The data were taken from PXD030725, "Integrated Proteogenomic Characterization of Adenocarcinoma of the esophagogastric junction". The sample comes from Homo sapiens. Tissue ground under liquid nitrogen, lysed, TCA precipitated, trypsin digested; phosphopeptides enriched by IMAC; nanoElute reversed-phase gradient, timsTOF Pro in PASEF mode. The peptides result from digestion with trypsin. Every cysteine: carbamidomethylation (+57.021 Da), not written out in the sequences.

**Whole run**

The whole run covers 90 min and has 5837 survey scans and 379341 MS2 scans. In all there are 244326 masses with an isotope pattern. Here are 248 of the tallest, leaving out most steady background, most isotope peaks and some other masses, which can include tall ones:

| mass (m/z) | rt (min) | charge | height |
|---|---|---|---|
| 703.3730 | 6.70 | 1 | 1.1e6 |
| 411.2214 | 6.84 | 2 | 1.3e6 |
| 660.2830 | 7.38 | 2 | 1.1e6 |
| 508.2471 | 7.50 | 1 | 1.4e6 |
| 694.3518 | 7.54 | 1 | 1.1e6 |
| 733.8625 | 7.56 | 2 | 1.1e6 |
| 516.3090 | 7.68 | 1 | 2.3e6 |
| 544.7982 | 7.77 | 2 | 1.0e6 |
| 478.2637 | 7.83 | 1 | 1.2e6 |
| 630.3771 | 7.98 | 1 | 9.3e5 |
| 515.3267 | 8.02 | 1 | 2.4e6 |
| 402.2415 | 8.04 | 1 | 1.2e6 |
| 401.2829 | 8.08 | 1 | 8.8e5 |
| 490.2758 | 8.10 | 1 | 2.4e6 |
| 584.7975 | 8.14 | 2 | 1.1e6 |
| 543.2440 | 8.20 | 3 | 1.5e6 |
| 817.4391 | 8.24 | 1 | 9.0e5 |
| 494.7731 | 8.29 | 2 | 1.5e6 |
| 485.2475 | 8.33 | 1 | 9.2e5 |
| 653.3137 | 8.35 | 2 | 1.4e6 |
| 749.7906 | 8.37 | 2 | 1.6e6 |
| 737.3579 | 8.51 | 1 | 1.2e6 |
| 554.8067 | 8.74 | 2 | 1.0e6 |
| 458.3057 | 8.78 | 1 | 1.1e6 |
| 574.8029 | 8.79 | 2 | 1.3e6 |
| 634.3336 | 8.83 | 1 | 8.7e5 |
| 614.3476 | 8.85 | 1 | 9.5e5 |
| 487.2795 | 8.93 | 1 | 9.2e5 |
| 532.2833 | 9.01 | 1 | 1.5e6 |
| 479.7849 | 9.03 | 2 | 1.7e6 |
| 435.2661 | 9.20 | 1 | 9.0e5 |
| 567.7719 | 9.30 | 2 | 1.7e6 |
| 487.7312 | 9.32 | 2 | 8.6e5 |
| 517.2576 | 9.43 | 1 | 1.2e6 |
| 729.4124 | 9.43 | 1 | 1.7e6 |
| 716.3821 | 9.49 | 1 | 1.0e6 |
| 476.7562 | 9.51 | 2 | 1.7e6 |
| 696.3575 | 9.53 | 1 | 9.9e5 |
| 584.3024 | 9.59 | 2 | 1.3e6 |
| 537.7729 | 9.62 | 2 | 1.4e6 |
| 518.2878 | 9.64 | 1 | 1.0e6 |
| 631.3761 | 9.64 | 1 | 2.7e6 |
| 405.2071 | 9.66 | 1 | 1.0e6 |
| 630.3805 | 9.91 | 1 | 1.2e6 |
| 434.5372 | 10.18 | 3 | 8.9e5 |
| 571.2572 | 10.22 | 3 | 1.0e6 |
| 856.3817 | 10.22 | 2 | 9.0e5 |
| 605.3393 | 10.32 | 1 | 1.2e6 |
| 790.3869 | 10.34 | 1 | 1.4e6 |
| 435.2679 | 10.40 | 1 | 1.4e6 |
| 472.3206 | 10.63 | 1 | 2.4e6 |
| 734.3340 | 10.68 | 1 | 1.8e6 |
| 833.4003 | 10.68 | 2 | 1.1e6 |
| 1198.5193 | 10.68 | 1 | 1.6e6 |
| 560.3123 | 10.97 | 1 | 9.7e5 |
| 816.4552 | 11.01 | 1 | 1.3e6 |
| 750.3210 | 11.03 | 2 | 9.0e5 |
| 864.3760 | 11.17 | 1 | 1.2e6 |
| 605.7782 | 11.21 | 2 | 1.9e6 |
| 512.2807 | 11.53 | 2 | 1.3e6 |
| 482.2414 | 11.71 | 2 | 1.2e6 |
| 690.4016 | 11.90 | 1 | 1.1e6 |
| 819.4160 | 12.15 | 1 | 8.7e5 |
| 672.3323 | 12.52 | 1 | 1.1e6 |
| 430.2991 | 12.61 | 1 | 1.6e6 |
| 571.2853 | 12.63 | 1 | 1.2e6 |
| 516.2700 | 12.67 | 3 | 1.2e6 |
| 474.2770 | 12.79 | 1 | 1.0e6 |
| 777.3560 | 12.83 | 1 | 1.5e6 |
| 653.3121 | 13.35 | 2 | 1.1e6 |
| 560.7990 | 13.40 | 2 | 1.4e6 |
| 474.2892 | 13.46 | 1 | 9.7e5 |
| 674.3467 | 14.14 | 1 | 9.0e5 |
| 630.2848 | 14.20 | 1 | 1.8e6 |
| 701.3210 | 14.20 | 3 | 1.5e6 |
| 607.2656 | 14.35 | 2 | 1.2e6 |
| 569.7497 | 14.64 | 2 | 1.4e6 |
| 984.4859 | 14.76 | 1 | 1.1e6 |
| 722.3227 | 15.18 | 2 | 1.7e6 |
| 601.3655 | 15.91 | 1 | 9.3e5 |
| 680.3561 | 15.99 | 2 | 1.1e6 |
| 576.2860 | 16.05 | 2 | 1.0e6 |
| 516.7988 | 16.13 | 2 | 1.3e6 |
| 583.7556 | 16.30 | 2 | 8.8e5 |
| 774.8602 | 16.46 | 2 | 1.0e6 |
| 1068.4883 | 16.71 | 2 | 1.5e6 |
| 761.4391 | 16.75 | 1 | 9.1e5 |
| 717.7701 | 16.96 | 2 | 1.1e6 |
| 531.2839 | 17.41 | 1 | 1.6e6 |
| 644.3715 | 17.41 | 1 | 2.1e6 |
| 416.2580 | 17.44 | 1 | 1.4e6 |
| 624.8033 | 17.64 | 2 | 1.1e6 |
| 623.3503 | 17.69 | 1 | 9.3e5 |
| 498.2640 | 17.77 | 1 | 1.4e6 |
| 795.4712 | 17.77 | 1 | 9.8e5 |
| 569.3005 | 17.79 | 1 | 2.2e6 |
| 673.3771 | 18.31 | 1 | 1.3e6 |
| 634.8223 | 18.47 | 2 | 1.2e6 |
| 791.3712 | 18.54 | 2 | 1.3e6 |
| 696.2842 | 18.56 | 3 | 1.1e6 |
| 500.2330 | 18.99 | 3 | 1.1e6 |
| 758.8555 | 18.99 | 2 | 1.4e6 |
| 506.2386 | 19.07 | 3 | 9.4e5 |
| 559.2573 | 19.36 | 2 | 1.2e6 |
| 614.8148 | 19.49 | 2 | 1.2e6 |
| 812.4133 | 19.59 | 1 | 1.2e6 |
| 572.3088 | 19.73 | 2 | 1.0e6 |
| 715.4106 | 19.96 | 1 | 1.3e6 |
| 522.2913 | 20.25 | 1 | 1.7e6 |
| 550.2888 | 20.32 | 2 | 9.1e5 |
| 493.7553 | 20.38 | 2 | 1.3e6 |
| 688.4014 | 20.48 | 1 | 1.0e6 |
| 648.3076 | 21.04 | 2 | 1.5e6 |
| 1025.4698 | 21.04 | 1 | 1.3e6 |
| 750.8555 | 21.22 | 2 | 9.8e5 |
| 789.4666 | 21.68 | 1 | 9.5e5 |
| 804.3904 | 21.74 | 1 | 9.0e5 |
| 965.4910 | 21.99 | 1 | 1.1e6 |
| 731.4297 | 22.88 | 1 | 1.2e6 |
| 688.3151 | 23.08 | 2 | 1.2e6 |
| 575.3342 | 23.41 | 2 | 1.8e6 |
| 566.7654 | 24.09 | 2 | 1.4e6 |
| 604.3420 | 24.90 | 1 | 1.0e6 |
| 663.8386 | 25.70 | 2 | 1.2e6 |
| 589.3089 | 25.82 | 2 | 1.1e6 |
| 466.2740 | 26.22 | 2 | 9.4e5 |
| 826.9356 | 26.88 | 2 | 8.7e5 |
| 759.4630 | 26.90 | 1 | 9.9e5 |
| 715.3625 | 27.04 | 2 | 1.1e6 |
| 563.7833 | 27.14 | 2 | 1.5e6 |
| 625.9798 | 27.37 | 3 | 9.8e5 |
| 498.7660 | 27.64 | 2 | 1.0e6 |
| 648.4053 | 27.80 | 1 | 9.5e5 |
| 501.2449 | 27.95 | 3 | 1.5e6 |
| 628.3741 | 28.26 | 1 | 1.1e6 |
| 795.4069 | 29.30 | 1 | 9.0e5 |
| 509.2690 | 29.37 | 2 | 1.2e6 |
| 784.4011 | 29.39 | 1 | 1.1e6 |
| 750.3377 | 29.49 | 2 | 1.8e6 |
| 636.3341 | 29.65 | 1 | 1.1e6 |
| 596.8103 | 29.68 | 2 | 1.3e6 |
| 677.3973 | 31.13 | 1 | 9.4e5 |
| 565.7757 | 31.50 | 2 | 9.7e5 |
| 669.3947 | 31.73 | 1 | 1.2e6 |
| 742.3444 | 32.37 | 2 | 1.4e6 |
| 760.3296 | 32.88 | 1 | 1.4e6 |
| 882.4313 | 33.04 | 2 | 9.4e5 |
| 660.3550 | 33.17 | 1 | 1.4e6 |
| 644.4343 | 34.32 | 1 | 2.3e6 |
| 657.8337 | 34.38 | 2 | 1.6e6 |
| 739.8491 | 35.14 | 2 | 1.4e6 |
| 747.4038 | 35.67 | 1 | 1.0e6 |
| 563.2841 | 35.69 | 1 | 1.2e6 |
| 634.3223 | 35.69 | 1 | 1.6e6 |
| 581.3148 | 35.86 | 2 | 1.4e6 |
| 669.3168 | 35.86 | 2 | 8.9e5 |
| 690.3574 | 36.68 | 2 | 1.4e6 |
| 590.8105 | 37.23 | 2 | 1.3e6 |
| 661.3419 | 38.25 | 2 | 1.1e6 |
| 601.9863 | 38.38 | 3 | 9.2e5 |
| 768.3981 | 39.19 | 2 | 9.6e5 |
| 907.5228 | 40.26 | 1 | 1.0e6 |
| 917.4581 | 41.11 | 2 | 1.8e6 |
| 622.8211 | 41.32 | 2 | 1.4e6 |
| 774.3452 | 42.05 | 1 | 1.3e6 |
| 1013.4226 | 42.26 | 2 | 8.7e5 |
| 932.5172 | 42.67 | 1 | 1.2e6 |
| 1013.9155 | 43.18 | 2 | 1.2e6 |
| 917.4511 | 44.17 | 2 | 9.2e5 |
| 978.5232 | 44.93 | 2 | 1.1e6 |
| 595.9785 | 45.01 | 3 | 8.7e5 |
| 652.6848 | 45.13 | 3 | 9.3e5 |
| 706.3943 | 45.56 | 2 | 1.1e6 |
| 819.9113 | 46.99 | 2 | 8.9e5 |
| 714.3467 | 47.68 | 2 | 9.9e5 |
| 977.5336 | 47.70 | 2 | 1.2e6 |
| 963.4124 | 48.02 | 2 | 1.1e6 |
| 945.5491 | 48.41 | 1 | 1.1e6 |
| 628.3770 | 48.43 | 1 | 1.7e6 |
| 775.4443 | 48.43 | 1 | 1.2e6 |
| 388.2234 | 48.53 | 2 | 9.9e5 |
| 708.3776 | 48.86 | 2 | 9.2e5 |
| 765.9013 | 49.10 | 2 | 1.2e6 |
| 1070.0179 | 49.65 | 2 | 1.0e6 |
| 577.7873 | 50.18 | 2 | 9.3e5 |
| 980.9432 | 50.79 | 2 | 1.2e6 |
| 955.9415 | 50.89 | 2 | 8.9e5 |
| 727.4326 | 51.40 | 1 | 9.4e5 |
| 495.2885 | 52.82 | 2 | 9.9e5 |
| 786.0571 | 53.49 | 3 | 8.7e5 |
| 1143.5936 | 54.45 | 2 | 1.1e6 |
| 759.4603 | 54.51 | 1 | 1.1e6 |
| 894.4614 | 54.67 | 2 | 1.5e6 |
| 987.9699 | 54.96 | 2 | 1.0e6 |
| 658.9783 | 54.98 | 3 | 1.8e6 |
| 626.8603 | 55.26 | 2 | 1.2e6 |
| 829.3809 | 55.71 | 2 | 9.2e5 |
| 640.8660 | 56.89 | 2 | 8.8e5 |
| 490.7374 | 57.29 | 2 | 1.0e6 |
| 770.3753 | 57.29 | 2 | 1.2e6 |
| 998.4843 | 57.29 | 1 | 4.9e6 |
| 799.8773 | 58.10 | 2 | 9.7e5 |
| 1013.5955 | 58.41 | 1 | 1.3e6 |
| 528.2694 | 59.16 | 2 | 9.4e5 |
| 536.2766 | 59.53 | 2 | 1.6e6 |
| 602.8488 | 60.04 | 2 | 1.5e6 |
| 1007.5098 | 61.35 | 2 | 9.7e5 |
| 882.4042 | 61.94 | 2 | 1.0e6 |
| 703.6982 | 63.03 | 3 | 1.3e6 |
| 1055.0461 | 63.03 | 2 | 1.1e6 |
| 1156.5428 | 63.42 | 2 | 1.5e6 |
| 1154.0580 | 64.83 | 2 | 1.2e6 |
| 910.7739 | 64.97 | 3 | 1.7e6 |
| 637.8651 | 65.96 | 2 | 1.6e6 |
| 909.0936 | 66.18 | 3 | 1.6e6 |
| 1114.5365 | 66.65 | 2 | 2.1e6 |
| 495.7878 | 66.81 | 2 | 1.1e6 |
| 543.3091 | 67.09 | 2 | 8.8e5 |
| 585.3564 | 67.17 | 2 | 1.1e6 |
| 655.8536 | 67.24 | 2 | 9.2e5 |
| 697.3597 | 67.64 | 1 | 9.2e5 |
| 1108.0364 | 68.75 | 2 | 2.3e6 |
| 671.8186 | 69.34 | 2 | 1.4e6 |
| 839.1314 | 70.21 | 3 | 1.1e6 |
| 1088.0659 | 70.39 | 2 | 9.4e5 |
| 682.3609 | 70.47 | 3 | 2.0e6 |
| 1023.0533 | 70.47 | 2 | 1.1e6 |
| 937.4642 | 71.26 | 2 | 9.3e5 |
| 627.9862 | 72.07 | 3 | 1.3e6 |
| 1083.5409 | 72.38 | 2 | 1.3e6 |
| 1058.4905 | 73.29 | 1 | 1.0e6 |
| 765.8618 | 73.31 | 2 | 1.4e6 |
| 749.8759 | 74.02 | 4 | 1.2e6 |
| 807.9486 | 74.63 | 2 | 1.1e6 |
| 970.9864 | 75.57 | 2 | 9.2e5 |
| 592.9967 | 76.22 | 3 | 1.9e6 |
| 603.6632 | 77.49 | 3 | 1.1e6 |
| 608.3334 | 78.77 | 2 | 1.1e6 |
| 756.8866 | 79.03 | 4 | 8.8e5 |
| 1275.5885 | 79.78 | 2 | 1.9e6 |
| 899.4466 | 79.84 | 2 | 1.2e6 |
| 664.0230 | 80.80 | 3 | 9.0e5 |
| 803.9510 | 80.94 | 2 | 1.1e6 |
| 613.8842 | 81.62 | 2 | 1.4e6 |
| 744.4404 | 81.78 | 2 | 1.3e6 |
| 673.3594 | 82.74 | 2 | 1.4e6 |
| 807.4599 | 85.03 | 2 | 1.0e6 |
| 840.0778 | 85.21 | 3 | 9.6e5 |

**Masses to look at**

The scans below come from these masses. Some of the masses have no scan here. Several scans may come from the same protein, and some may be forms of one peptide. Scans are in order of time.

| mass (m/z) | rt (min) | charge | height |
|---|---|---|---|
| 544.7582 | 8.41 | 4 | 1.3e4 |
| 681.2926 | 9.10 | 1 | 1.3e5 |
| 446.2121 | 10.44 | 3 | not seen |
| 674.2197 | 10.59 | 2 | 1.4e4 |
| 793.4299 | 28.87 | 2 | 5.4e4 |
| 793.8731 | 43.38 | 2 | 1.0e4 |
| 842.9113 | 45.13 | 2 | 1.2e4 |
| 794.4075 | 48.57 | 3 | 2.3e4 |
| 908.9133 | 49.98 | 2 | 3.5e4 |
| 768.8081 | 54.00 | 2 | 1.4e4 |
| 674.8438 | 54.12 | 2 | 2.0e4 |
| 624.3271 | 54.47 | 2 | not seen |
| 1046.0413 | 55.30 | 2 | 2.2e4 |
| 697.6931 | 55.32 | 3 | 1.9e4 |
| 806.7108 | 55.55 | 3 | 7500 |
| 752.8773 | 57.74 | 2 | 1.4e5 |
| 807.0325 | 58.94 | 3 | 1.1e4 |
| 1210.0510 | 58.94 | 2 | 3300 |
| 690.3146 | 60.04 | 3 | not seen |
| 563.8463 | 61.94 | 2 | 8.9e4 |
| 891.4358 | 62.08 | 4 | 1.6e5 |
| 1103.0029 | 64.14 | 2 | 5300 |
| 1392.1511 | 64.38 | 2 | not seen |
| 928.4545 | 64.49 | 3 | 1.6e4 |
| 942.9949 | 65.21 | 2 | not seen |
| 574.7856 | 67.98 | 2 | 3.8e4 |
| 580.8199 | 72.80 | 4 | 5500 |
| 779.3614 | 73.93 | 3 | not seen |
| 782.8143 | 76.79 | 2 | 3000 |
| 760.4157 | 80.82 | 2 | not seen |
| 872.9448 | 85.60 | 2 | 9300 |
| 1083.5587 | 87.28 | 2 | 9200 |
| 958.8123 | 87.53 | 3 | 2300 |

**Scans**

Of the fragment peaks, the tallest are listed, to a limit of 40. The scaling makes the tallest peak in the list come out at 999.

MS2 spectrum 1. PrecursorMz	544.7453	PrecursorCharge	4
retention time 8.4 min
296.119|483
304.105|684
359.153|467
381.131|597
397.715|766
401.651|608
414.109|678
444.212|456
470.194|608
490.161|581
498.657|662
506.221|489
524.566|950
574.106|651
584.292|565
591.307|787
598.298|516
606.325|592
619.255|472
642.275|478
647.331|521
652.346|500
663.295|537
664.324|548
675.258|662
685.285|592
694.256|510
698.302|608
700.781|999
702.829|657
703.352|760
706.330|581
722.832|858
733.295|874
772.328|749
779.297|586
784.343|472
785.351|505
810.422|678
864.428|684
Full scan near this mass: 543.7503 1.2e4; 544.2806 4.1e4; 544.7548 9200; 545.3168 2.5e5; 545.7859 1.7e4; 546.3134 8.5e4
Shortlist: no confident match

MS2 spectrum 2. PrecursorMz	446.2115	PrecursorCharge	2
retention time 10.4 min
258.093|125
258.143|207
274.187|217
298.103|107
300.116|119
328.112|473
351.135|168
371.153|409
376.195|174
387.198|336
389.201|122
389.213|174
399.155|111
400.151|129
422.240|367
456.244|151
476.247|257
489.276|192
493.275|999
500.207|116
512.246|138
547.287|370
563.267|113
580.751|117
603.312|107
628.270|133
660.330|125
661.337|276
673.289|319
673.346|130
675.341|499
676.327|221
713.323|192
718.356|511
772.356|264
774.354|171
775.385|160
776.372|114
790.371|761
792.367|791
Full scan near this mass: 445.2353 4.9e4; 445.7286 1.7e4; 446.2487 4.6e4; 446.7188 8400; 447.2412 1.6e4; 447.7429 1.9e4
Shortlist:
* TDE[Dehydrated]AAFQK (70%)
* TD[Dehydrated]EAAFQK (20%)
Fragment matches (first sequence): 258.143 is y_2-17, 298.103 is int DE[Dehydrated]A, 300.116 is a_3, 328.112 is b_3, 371.153 is a_4, 399.155 is b_4, 422.240 is y_3, 476.247 is y_4-17, 493.275 is y_4, 547.287 is y_5-17, 675.341 is y_6, 772.356 is y_7-18, 790.371 is y_7

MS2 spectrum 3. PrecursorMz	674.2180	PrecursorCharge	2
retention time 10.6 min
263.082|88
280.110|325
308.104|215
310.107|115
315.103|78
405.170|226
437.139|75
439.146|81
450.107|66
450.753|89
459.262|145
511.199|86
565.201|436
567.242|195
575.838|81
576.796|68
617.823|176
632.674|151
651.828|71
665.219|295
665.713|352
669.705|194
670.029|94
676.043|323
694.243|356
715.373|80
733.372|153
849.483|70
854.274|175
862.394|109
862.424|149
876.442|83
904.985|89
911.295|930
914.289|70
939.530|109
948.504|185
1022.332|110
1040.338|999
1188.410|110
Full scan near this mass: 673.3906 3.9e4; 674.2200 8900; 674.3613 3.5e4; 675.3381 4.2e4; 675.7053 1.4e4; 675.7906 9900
Shortlist:
* CFEGCECDDR (99%)
Fragment matches: 280.110 is a_2, 308.104 is b_2, 405.170 is y_3, 450.107 is int CEC, 565.201 is y_4, 665.219 is precursor-18^2+, 665.713 is precursor-17^2+, 694.243 is y_5, 854.274 is y_6, 911.295 is y_7, 1022.332 is y_8-18, 1040.338 is y_8

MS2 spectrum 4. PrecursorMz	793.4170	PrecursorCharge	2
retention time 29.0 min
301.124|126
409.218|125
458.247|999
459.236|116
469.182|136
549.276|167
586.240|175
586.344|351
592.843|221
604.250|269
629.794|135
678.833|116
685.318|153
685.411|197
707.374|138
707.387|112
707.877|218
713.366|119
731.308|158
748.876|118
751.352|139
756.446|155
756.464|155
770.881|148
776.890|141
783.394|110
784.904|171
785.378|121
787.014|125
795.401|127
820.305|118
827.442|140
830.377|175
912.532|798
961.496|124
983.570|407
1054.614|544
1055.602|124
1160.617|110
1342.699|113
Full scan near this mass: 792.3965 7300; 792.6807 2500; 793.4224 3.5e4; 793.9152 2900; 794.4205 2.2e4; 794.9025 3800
Shortlist:
* TAACQAAGVAVKPWR (99%)
Fragment matches: 458.247 is y_3, 586.344 is y_4, 685.411 is y_5, 707.374 is y_13^2+, 707.877 is y_13^2+ 13C, 731.308 is b_8, 756.446 is y_6, 784.904 is precursor-17^2+, 830.377 is b_9, 912.532 is y_8, 983.570 is y_9, 1054.614 is y_10, 1342.699 is y_12

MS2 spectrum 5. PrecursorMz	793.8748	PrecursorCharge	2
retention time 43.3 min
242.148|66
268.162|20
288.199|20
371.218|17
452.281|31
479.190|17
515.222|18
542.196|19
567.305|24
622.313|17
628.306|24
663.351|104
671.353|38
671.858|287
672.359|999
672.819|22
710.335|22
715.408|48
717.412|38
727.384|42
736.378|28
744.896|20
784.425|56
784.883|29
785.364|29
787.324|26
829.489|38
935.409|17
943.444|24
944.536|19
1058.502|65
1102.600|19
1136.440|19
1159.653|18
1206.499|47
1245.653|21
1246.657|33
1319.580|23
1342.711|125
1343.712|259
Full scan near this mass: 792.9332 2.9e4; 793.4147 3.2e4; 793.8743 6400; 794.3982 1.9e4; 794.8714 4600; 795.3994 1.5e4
Shortlist:
* PAVIADSGSYFCTAK (85%)
Fragment matches: 268.162 is b_3, 452.281 is b_5, 567.305 is b_6, 785.364 is precursor-17^2+, 943.444 is b_10-18, 1206.499 is y_11, 1319.580 is y_12

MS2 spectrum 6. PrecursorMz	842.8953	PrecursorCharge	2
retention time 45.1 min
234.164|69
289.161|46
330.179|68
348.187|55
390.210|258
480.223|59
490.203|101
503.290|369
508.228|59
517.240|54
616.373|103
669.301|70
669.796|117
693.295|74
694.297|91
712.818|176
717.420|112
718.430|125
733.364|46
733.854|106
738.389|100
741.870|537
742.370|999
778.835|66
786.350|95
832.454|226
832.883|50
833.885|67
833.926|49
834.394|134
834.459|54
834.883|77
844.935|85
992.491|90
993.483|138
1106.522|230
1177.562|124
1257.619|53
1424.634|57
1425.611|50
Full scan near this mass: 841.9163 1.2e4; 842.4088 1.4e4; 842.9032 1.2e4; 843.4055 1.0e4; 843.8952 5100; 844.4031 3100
Shortlist:
* LFSCANCDTILTNR (99%)
Fragment matches: 289.161 is y_2, 330.179 is b_3-18, 348.187 is b_3, 390.210 is y_3, 490.203 is b_4-18, 503.290 is y_4, 508.228 is b_4, 616.373 is y_5, 669.301 is y_11^2+, 693.295 is b_6, 712.818 is y_12^2+, 717.420 is y_6, 786.350 is y_13^2+, 832.454 is y_7, 833.885 is precursor-18^2+, 834.394 is precursor-17^2+, 992.491 is y_8, 1106.522 is y_9, 1177.562 is y_10, 1424.634 is y_12

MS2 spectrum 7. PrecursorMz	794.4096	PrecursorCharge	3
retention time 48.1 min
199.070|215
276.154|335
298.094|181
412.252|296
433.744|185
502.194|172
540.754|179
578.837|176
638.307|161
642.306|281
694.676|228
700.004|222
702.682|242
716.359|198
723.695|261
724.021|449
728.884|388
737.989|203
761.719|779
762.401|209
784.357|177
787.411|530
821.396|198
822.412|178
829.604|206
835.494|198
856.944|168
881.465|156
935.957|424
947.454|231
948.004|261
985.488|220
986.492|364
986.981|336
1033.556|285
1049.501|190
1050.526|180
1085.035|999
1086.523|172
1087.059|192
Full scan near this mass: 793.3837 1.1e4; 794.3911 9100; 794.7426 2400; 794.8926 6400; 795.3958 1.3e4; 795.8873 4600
Shortlist:
* VLAQVCHPKPGDEDFSIVLEK (99%)
Fragment matches: 276.154 is y_2, 412.252 is b_4, 716.359 is b_13^2+, 723.695 is y_19^3+, 787.411 is y_14^2+, 835.494 is y_7, 935.957 is y_16^2+, 947.454 is b_17^2+, 985.488 is y_17^2+, 1033.556 is b_9, 1049.501 is y_18^2+, 1085.035 is y_19^2+

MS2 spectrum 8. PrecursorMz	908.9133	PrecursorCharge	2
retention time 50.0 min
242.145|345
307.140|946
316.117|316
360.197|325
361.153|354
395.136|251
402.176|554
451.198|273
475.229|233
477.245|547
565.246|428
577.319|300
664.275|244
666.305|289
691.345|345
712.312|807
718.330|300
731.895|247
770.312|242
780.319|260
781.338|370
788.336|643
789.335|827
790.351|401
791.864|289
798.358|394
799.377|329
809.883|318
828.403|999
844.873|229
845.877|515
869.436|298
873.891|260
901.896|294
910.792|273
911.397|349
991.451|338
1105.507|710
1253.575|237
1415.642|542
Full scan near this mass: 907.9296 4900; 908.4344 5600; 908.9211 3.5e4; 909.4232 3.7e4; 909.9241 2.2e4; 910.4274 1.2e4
Shortlist:
* AGLCYFNYHDVGICK (99%)
Fragment matches: 307.140 is y_2, 402.176 is b_4, 477.245 is y_4, 565.246 is b_5, 691.345 is y_6, 712.312 is b_6, 788.336 is y_12^2+, 828.403 is y_7, 844.873 is y_13^2+, 991.451 is y_8, 1105.507 is y_9, 1415.642 is y_11

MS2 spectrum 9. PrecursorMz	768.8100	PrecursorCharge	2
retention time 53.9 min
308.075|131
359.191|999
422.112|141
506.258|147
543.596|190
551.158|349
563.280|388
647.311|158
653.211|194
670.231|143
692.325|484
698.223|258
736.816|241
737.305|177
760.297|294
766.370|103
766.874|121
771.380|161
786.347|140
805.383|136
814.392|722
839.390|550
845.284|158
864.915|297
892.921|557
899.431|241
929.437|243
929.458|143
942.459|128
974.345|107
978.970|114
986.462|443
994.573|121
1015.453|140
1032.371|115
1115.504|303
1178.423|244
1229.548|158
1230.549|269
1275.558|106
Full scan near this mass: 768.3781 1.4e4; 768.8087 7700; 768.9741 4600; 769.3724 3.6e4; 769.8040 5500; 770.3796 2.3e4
Shortlist:
* M[Oxidation]CNEFFEGFPDK (99%)
Fragment matches: 308.075 is b_2, 359.191 is y_3, 422.112 is b_3, 506.258 is y_4, 551.158 is b_4, 563.280 is y_5, 670.231 is a_5, 692.325 is y_6, 698.223 is b_5, 760.297 is precursor-17^2+, 839.390 is y_7, 845.284 is b_6, 974.345 is b_7, 986.462 is y_8, 1115.504 is y_9, 1178.423 is b_9, 1229.548 is y_10

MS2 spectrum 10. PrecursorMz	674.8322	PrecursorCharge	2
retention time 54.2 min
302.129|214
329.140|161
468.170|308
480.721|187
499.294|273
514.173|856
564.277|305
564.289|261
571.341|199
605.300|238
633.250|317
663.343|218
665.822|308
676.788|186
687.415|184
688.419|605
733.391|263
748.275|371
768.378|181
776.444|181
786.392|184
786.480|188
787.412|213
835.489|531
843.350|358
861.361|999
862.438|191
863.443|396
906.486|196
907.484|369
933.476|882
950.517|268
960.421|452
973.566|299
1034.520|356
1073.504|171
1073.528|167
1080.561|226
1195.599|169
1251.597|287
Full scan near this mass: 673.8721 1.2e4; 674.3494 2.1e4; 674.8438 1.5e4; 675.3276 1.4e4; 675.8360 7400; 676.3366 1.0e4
Shortlist:
* PGDEDFSIVLEK (99%)
Fragment matches: 514.173 is b_5, 665.822 is precursor-18^2+, 688.419 is y_6, 748.275 is b_7, 835.489 is y_7, 843.350 is b_8-18, 861.361 is b_8, 933.476 is y_8-17, 950.517 is y_8, 960.421 is b_9, 1073.504 is b_10, 1251.597 is y_11

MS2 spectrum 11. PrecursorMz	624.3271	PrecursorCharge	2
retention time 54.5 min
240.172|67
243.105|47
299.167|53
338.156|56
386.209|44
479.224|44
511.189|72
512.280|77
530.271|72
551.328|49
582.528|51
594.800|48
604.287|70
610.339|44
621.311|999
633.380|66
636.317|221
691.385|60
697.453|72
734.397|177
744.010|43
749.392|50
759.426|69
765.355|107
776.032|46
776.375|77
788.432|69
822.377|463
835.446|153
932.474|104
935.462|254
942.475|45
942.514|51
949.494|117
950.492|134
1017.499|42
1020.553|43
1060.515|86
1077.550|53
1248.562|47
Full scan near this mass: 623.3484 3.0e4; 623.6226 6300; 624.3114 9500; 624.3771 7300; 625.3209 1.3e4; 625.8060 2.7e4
Shortlist:
* GLQNTIPWYR (99%)
Fragment matches: 299.167 is b_3, 530.271 is y_8-18^2+, 604.287 is y_4-17, 621.311 is y_4, 734.397 is y_5, 835.446 is y_6, 932.474 is y_7-17, 949.494 is y_7, 950.492 is y_7 13C, 1060.515 is y_8-17, 1077.550 is y_8

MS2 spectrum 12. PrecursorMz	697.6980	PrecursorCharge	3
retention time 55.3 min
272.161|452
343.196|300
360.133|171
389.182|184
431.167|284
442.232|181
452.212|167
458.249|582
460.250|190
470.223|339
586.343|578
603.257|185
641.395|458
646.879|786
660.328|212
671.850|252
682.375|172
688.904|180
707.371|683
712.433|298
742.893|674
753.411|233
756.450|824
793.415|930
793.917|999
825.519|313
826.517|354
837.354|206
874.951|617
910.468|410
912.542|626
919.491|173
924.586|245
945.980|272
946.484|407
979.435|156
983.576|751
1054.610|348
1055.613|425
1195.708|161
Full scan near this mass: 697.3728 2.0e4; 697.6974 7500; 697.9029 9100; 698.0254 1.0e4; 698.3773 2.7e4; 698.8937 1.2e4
Relative to scan 4, this peptide measures about 505.25 Da heavier. Recurring here: scan 4's y_3, y_4, y_6, y_8, y_9, y_10 and y_13^2+.
Shortlist:
* SLAAYTAACQAAGVAVKPWR (99%)
Fragment matches: 272.161 is b_3, 343.196 is b_4, 360.133 is int ACQ, 431.167 is int AACQ, 458.249 is y_3, 586.343 is y_4, 660.328 is b_7-18, 671.850 is y_12^2+, 707.371 is y_13^2+, 742.893 is y_14^2+, 756.450 is y_6, 793.415 is y_15^2+, 793.917 is y_15^2+ 13C, 874.951 is y_16^2+, 910.468 is y_17^2+, 912.542 is y_8, 945.980 is y_18^2+, 946.484 is y_18^2+ 13C, 983.576 is y_9, 1054.610 is y_10, 1055.613 is y_10 13C

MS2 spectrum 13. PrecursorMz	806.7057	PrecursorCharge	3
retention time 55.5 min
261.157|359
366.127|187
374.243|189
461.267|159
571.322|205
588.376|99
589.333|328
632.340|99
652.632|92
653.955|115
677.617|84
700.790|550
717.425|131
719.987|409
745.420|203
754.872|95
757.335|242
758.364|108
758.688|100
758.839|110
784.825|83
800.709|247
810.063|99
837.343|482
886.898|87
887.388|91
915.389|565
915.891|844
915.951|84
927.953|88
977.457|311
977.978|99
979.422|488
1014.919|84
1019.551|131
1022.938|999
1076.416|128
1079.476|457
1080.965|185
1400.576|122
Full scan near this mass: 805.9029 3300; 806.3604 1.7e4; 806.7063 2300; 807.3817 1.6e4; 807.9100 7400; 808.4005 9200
Shortlist:
* FLLSQGVCIPVQDCGCTHNGR (90%)
Fragment matches: 261.157 is b_2, 374.243 is b_3, 461.267 is b_4, 571.322 is b_5-18, 589.333 is b_5, 700.790 is y_12^2+, 717.425 is a_7, 719.987 is y_19^3+, 745.420 is b_7, 757.335 is y_13^2+, 800.709 is precursor-18^3+, 837.343 is y_14^2+, 886.898 is y_15^2+, 915.389 is y_16^2+, 915.891 is y_16^2+ 13C, 979.422 is y_17^2+, 1022.938 is y_18^2+, 1076.416 is y_9, 1079.476 is y_19^2+, 1400.576 is y_12

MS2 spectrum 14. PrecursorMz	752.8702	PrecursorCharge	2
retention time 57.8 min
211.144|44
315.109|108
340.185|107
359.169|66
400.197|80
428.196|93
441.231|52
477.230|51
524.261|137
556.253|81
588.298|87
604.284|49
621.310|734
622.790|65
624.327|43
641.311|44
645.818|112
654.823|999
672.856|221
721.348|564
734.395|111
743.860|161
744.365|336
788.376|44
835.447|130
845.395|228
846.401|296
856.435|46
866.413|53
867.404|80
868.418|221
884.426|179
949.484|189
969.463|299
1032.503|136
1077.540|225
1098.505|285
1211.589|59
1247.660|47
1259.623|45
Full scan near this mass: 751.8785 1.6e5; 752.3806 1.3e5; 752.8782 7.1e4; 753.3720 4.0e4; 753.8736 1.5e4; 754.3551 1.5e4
Compared with scan 11, this peptide measures about 257.09 Da heavier. Recurring here: that scan's y_4, y_5, y_6, y_7 and y_8. Shifted by that mass: scan 11's b_3 to 556.253 (b_5 here).
Shortlist:
* CPGLQNTIPWYR (99%)
Fragment matches: 211.144 is int IP, 315.109 is b_3, 400.197 is a_4, 428.196 is b_4, 524.261 is y_3, 556.253 is b_5, 604.284 is y_4-17, 621.310 is y_4, 624.327 is y_10^2+, 672.856 is y_11^2+, 734.395 is y_5, 743.860 is precursor-18^2+, 744.365 is precursor-17^2+, 835.447 is y_6, 856.435 is a_8, 866.413 is b_8-18, 867.404 is b_8-17, 884.426 is b_8, 949.484 is y_7, 1077.540 is y_8, 1247.660 is y_10

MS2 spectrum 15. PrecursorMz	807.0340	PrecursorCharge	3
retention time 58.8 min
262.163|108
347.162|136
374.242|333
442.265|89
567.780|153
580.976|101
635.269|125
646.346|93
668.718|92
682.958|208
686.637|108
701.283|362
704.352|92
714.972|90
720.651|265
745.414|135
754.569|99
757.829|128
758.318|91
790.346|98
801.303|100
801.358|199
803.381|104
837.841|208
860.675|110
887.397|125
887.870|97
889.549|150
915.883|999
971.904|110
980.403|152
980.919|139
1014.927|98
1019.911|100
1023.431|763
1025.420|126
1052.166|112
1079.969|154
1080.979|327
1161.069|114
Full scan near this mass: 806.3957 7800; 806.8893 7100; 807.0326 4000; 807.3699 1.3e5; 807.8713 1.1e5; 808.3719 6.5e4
Against scan 13, this peptide measures about 0.98 Da heavier. The peaks in common include that scan's b_3 and b_7. Shifted by that mass, divided by the ion's charge: that scan's y_12^2+ to 701.283, y_13^2+ to 757.829, y_14^2+ to 837.841, y_16^2+ to 915.883, y_18^2+ to 1023.431.
Shortlist:
* FLLSQGVCIPVQDCGCTHN[Deamidated]GR (85%)
Fragment matches: 347.162 is y_3, 374.242 is b_3, 442.265 is int LLSQ, 646.346 is b_6, 701.283 is y_12^2+, 745.414 is b_7, 757.829 is y_13^2+, 801.358 is precursor-17^3+, 837.841 is y_14^2+, 915.883 is y_16^2+, 1014.927 is y_18-17^2+, 1023.431 is y_18^2+, 1079.969 is y_19^2+

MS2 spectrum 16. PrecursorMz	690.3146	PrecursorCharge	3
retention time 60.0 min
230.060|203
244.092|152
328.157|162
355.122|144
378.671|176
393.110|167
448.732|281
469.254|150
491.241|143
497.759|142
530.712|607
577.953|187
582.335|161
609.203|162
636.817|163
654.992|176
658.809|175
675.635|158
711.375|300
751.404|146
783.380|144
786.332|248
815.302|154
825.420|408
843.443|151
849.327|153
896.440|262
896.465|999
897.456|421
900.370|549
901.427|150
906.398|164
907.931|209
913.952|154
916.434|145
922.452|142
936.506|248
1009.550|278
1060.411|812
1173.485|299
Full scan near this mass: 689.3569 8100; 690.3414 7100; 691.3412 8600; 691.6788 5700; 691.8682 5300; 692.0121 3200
Shortlist:
* FHLALENAICNDYMTEK (99%)
Fragment matches: 244.092 is int EN, 448.732 is b_8^2+, 469.254 is b_4, 530.712 is y_8^2+, 582.335 is b_5, 711.375 is b_6, 786.332 is y_6, 825.420 is b_7, 896.465 is b_8, 900.370 is y_7, 1009.550 is b_9, 1060.411 is y_8, 1173.485 is y_9

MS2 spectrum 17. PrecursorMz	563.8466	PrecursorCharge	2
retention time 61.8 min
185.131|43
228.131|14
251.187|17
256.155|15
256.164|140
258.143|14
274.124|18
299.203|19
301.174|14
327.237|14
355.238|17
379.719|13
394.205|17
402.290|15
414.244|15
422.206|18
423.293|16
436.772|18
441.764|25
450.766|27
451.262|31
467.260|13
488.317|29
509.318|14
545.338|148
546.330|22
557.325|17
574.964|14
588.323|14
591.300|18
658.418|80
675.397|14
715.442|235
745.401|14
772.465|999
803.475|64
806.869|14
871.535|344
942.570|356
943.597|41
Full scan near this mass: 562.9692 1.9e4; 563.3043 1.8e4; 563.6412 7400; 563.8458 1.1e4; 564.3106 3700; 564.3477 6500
Shortlist:
* ALAVGGLGSIIR (99%)
Fragment matches: 256.164 is b_3, 258.143 is int LGS, 451.262 is b_6-18, 488.317 is y_4, 545.338 is y_5, 658.418 is y_6, 715.442 is y_7, 772.465 is y_8, 871.535 is y_9, 942.570 is y_10

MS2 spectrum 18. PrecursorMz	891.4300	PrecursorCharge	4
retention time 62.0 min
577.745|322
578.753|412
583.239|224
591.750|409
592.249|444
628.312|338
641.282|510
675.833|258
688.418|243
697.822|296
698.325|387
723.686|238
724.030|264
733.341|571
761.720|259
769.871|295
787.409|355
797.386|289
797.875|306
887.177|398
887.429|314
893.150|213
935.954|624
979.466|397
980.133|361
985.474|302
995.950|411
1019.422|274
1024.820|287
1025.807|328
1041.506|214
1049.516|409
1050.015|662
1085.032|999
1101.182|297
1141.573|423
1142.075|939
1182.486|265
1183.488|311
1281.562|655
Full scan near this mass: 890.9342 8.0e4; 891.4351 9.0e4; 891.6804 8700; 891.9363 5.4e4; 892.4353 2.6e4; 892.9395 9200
Compared with scan 7, the neutral mass is about 1181.48 Da heavier. The peaks in common include scan 7's y_14^2+, y_16^2+, y_17^2+, y_18^2+, y_19^2+ and y_19^3+.
Shortlist:
* VYDLHGSCSYVLAQVCHPKPGDEDFSIVLEK (90%)
Fragment matches: 591.750 is b_10^2+, 592.249 is b_10^2+ 13C, 628.312 is b_5, 641.282 is b_11^2+, 688.418 is y_6, 697.822 is b_12^2+, 698.325 is b_12^2+ 13C, 723.686 is y_19^3+, 733.341 is b_13^2+, 787.409 is y_14^2+, 887.177 is precursor-17^4+, 887.429 is precursor-17^4+ 13C, 935.954 is y_16^2+, 985.474 is y_17^2+, 1019.422 is b_9, 1024.820 is y_27^3+, 1025.807 is b_27^3+, 1049.516 is y_18^2+, 1050.015 is y_18^2+ 13C, 1085.032 is y_19^2+, 1141.573 is y_20^2+, 1142.075 is y_20^2+ 13C, 1182.486 is b_10, 1183.488 is b_10 13C, 1281.562 is b_11

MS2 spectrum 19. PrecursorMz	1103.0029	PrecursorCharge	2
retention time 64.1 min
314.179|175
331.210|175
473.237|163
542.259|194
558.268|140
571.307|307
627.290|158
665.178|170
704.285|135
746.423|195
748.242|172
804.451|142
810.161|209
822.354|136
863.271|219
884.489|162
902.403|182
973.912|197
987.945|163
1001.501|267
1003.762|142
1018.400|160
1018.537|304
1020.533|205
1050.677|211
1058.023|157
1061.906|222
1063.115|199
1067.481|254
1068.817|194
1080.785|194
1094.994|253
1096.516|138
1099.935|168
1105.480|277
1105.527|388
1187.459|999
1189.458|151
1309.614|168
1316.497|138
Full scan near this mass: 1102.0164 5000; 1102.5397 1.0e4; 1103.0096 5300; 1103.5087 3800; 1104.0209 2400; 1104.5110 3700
Shortlist:
* FLLSQGVCIPVQDCGCTHN (60%)
Fragment matches: 748.242 is y_6, 863.271 is y_7, 1001.501 is b_9-17, 1018.537 is b_9, 1187.459 is y_10

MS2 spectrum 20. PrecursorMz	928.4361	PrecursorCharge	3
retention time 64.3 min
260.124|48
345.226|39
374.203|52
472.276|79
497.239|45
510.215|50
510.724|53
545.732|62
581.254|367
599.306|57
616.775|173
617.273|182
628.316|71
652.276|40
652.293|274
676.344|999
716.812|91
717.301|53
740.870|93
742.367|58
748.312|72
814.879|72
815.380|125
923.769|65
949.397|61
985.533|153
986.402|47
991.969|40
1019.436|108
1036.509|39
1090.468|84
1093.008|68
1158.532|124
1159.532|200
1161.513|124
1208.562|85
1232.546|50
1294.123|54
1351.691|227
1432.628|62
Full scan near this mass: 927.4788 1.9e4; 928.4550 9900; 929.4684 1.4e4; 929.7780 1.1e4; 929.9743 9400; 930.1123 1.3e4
Shortlist:
* FVDEQEEAAAAAAEPGPDPSEVDGLLR (90%)
Fragment matches: 599.306 is y_11^2+, 676.344 is y_13^2+, 740.870 is y_14^2+, 748.312 is b_6, 985.533 is y_9, 1019.436 is b_9, 1090.468 is b_10, 1161.513 is b_11, 1232.546 is b_12, 1351.691 is y_13, 1432.628 is b_14

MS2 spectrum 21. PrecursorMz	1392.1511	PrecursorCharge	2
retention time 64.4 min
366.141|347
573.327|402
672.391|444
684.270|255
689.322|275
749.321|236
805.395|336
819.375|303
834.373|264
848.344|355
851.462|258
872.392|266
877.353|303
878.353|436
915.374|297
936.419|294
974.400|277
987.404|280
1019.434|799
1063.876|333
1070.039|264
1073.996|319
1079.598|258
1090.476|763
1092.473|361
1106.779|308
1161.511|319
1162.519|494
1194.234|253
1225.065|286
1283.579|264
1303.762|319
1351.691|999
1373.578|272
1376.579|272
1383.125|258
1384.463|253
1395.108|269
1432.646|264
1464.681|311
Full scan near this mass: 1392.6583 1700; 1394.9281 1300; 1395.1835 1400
The same neutral mass as scan 20, in a different charge state and at about the same time. The peaks in common include that scan's b_9, b_10, b_11, b_14 and y_13.
Shortlist:
* FVDEQEEAAAAAAEPGPDPSEVDGLLR (90%)
Fragment matches: 573.327 is y_5, 672.391 is y_6, 877.353 is b_7, 1019.434 is b_9, 1073.996 is y_22-18^2+, 1090.476 is b_10, 1161.511 is b_11, 1351.691 is y_13, 1383.125 is precursor-18^2+, 1432.646 is b_14

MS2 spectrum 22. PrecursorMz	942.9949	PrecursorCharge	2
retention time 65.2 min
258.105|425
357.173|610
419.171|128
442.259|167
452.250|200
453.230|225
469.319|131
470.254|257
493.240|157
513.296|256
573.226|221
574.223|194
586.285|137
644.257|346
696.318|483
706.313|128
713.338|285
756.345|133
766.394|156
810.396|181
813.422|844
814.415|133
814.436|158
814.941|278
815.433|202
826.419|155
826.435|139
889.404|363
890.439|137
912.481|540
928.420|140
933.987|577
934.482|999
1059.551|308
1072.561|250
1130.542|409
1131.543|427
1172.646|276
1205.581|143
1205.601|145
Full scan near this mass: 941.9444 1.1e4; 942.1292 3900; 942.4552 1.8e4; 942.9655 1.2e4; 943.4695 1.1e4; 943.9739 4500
Shortlist:
* QEVINELFVTEASHLR (90%)
Fragment matches: 258.105 is b_2, 357.173 is b_3, 442.259 is a_4, 452.250 is b_4-18, 453.230 is b_4-17, 470.254 is b_4, 696.318 is b_6-17, 713.338 is b_6, 813.422 is y_7, 814.436 is y_14^2+, 814.941 is y_14^2+ 13C, 826.435 is b_7, 912.481 is y_8, 933.987 is precursor-18^2+, 934.482 is precursor-17^2+, 1059.551 is y_9, 1072.561 is b_9, 1172.646 is y_10

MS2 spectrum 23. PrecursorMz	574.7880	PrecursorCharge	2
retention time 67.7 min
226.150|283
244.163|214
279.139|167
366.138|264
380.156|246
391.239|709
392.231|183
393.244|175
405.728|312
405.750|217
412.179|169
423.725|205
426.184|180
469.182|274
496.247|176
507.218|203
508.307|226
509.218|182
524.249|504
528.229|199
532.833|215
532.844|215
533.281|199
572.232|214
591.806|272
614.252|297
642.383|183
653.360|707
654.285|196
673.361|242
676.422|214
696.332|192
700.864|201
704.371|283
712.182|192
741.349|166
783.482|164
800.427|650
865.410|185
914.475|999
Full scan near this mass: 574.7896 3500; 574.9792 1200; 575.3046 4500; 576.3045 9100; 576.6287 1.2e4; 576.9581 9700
Shortlist:
* SFNFYVFPK (99%)
Fragment matches: 244.163 is y_2, 524.249 is int NFYV, 653.360 is y_5, 800.427 is y_6, 914.475 is y_7

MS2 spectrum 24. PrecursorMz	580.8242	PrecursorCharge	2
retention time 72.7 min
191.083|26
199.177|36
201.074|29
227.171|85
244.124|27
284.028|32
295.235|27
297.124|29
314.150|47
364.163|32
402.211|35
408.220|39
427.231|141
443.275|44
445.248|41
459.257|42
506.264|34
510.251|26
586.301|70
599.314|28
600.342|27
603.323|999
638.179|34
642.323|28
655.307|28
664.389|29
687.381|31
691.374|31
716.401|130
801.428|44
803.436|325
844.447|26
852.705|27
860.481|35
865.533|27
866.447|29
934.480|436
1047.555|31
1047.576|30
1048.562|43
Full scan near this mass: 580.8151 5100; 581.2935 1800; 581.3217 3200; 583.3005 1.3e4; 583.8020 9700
Shortlist:
* LLMSIPSPFR (99%)
Fragment matches: 199.177 is a_2, 227.171 is b_2, 402.211 is y_3-17, 427.231 is b_4-18, 445.248 is b_4, 506.264 is y_4, 586.301 is y_5-17, 603.323 is y_5, 716.401 is y_6, 803.436 is y_7, 934.480 is y_8, 1047.576 is y_9

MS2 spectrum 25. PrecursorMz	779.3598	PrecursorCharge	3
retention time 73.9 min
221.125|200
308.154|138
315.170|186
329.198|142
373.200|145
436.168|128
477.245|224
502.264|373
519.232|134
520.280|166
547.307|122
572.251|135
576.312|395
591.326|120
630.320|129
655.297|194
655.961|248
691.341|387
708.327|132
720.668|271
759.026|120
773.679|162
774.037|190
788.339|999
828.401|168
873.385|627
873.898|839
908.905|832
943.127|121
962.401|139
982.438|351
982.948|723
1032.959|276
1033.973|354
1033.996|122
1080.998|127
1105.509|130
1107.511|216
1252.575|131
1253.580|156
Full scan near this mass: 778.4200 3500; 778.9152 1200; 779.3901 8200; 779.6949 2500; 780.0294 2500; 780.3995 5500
Compared with scan 8, the neutral mass is about 519.25 Da heavier. Recurring here: that scan's y_4, y_6, y_7, y_9 and y_12^2+.
Shortlist:
* SALTFAGLCYFNYHDVGICK (99%)
Fragment matches: 373.200 is b_4, 477.245 is y_4, 502.264 is b_5-18, 520.280 is b_5, 576.312 is y_5, 630.320 is b_7-18, 691.341 is y_6, 708.327 is y_11^2+, 773.679 is precursor-17^3+, 788.339 is y_12^2+, 828.401 is y_7, 873.385 is y_14^2+, 908.905 is y_15^2+, 982.438 is y_16^2+, 982.948 is y_16^2+ 13C, 1032.959 is y_17^2+, 1080.998 is y_18-17^2+, 1105.509 is y_9, 1252.575 is y_10, 1253.580 is y_10 13C

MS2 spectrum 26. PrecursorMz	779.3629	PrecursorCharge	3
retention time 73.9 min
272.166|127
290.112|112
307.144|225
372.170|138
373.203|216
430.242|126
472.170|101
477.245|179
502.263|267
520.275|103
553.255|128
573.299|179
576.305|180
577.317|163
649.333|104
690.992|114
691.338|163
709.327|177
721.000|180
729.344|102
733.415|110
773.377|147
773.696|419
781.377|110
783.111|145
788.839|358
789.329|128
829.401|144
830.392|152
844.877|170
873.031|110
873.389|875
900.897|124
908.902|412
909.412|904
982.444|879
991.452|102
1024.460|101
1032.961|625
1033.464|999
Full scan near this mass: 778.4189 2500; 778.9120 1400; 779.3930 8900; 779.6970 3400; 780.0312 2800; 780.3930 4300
The same precursor as scan 25 and at about the same time. The peaks in common include that scan's b_5, y_4, y_5, y_6, y_14^2+, y_15^2+, y_16^2+ and y_17^2+.
Shortlist:
* SALTFAGLCYFNYHDVGICK (99%)
Fragment matches: 290.112 is y_2-17, 307.144 is y_2, 373.203 is b_4, 477.245 is y_4, 502.263 is b_5-18, 520.275 is b_5, 553.255 is y_9^2+, 573.299 is b_6-18, 576.305 is y_5, 691.338 is y_6, 773.696 is precursor-17^3+, 844.877 is y_13^2+, 873.389 is y_14^2+, 908.902 is y_15^2+, 982.444 is y_16^2+, 991.452 is y_8, 1024.460 is y_17-17^2+, 1032.961 is y_17^2+, 1033.464 is y_17^2+ 13C

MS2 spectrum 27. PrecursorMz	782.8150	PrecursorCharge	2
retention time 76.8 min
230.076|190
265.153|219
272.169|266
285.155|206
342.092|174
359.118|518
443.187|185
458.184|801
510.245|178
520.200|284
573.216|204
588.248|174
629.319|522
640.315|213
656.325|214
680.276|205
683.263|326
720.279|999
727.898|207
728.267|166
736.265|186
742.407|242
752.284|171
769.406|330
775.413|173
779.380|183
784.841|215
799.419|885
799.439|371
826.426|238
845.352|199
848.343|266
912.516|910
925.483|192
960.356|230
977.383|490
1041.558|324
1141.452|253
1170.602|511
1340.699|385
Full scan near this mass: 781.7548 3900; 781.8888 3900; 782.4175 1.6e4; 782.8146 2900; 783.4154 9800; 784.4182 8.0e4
Shortlist:
* DNEVDFQEYCVF (99%)
Fragment matches: 230.076 is b_2, 265.153 is y_2, 342.092 is b_3-17, 359.118 is b_3, 458.184 is b_4, 520.200 is int DFQE, 573.216 is b_5, 588.248 is y_4, 720.279 is b_6, 845.352 is y_6, 848.343 is b_7, 960.356 is b_8-17, 977.383 is b_8

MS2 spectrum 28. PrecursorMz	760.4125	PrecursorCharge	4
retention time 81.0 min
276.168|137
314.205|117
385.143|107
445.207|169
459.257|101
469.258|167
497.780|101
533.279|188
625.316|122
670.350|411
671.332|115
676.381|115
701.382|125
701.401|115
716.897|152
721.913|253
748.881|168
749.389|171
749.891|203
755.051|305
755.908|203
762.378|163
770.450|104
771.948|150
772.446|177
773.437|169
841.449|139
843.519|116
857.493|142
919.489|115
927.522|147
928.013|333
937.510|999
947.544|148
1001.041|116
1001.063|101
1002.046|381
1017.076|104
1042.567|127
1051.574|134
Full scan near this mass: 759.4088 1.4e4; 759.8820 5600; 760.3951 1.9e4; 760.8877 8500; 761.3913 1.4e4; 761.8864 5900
Shortlist: not identified

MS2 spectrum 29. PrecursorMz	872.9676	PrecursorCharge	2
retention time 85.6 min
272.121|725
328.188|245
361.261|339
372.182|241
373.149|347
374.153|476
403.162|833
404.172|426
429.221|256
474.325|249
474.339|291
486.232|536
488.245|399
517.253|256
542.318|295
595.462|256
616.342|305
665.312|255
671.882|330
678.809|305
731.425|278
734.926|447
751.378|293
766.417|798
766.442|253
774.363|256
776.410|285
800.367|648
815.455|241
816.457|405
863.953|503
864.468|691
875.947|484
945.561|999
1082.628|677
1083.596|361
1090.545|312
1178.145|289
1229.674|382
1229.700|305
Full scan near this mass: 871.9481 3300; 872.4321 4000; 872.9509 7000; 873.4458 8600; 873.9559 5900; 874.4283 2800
Shortlist:
* DVGMIFHTIEQLTLK (99%)
Fragment matches: 272.121 is b_3, 403.162 is b_4, 474.325 is y_4, 671.882 is y_11^2+, 731.425 is y_6, 800.367 is b_7, 815.455 is y_14^2+, 863.953 is precursor-18^2+, 864.468 is precursor-17^2+, 945.561 is y_8, 1082.628 is y_9, 1229.700 is y_10

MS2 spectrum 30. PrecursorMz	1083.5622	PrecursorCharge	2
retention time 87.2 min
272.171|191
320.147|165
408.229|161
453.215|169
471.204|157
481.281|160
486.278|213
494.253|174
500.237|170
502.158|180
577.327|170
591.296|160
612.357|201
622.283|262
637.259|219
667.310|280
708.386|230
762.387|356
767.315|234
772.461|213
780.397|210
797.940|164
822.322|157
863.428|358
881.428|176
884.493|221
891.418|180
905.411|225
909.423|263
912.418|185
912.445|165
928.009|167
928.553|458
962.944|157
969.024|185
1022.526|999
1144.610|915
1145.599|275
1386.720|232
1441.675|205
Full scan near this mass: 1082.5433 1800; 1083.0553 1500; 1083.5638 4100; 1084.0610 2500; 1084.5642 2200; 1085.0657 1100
Shortlist:
* YMVSSVLELPALLQSIDCK (70%)
Fragment matches: 622.283 is y_5, 667.310 is b_6, 762.387 is b_7-18, 780.397 is b_7, 863.428 is y_7, 891.418 is b_8-18, 909.423 is b_8, 928.009 is y_17-17^2+, 1022.526 is b_9, 1144.610 is y_10, 1386.720 is y_12

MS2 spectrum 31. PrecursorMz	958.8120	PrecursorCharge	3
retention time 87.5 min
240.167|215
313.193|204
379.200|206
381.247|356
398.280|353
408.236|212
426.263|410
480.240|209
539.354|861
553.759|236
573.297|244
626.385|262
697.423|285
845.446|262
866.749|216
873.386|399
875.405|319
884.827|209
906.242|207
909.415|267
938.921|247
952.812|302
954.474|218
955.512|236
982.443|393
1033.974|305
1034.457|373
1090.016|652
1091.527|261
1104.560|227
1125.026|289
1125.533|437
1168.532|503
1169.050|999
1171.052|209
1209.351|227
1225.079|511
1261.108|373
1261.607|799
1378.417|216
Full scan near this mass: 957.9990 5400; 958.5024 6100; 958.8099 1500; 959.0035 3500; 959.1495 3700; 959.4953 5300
Shortlist:
* AGLLALSALTFAGLCYFNYHDVGICK (60%)
Fragment matches: 426.263 is b_5, 539.354 is b_6, 626.385 is b_7, 697.423 is b_8, 873.386 is y_14^2+, 952.812 is precursor-18^3+, 982.443 is y_16^2+, 1125.026 is y_19^2+, 1125.533 is y_19^2+ 13C, 1168.532 is y_20^2+, 1225.079 is y_21^2+

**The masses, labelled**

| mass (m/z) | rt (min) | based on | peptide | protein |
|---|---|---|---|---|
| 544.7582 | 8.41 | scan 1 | not assigned | - |
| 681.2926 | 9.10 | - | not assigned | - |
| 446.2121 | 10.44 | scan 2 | TDE[Dehydrated]AAFQK (site uncertain) | S100A4 |
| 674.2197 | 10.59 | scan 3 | CFEGCECDDR | FCGBP |
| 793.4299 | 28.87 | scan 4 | TAACQAAGVAVKPWR | FCGBP |
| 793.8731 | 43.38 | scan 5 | PAVIADSGSYFCTAK | VSIG4 |
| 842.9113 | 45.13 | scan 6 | LFSCANCDTILTNR | YPEL5 |
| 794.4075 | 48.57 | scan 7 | VLAQVCHPKPGDEDFSIVLEK | FCGBP |
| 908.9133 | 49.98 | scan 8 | AGLCYFNYHDVGICK | SDHD |
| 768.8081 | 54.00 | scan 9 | M[Oxidation]CNEFFEGFPDK | S100A4 |
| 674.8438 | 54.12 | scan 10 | PGDEDFSIVLEK | FCGBP |
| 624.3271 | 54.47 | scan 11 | GLQNTIPWYR | FCGBP |
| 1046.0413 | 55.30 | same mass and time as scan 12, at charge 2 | SLAAYTAACQAAGVAVKPWR | FCGBP |
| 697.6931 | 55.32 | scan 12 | SLAAYTAACQAAGVAVKPWR | FCGBP |
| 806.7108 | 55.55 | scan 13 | FLLSQGVCIPVQDCGCTHNGR | FCGBP |
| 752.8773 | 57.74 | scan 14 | CPGLQNTIPWYR | FCGBP |
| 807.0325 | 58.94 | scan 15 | FLLSQGVCIPVQDCGCTHN[Deamidated]GR | FCGBP |
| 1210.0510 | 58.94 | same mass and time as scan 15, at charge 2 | FLLSQGVCIPVQDCGCTHN[Deamidated]GR | FCGBP |
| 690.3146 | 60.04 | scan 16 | FHLALENAICNDYMTEK | FUT11 |
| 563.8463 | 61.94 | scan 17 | ALAVGGLGSIIR | ARPC5L |
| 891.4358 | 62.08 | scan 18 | VYDLHGSCSYVLAQVCHPKPGDEDFSIVLEK | FCGBP |
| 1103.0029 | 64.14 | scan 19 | FLLSQGVCIPVQDCGCTHN (uncertain) | FCGBP, if the peptide is right |
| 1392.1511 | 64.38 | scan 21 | FVDEQEEAAAAAAEPGPDPSEVDGLLR | ARPC5L |
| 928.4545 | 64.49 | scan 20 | FVDEQEEAAAAAAEPGPDPSEVDGLLR | ARPC5L |
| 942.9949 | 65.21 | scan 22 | QEVINELFVTEASHLR | ARHGEF11 |
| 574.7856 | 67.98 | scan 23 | SFNFYVFPK | PARN |
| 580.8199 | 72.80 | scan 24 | LLMSIPSPFR | FCGBP |
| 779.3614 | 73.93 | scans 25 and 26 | SALTFAGLCYFNYHDVGICK | SDHD |
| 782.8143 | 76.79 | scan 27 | DNEVDFQEYCVF | S100A4 |
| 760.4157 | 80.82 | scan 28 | not assigned | - |
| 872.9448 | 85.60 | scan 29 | DVGMIFHTIEQLTLK | ARHGEF11 |
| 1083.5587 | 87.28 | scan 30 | YMVSSVLELPALLQSIDCK (uncertain) | NANP, if the peptide is right |
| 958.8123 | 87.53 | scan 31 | AGLLALSALTFAGLCYFNYHDVGICK (uncertain) | SDHD, if the peptide is right |

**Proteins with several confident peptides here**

- Scans 2, 9 and 27: 3 peptides of Protein S100-A4 (S100A4, P26447). These scans cover residues 50-57, 67-78 and 85-96 of its 101 residues.
- Scans 3, 4, 7, 10, 11, 12, 13, 14, 15, 18 and 24: 10 peptides of IgGFc-binding protein (FCGBP, Q9Y6R7). These scans cover residues 4871-4901, 4970-4979, 5093-5112, 5151-5181 and 5265-5276 of its 5405 residues. Scan 19 may belong here too.
- Scans 8, 25 and 26: 2 peptides of Succinate dehydrogenase [ubiquinone] cytochrome b small subunit, mitochondrial (SDHD, O14521). These scans cover residues 132-151 of its 159 residues. Scan 31 may belong here too.
- Scans 17, 20 and 21: 2 peptides of Actin-related protein 2/3 complex subunit 5-like protein (ARPC5L, Q9BPX5). These scans cover residues 23-49 and 134-145 of its 153 residues.
- Scans 22 and 29: 2 peptides of Rho guanine nucleotide exchange factor 11 (ARHGEF11, O15085). These scans cover residues 736-751 and 1421-1435 of its 1522 residues.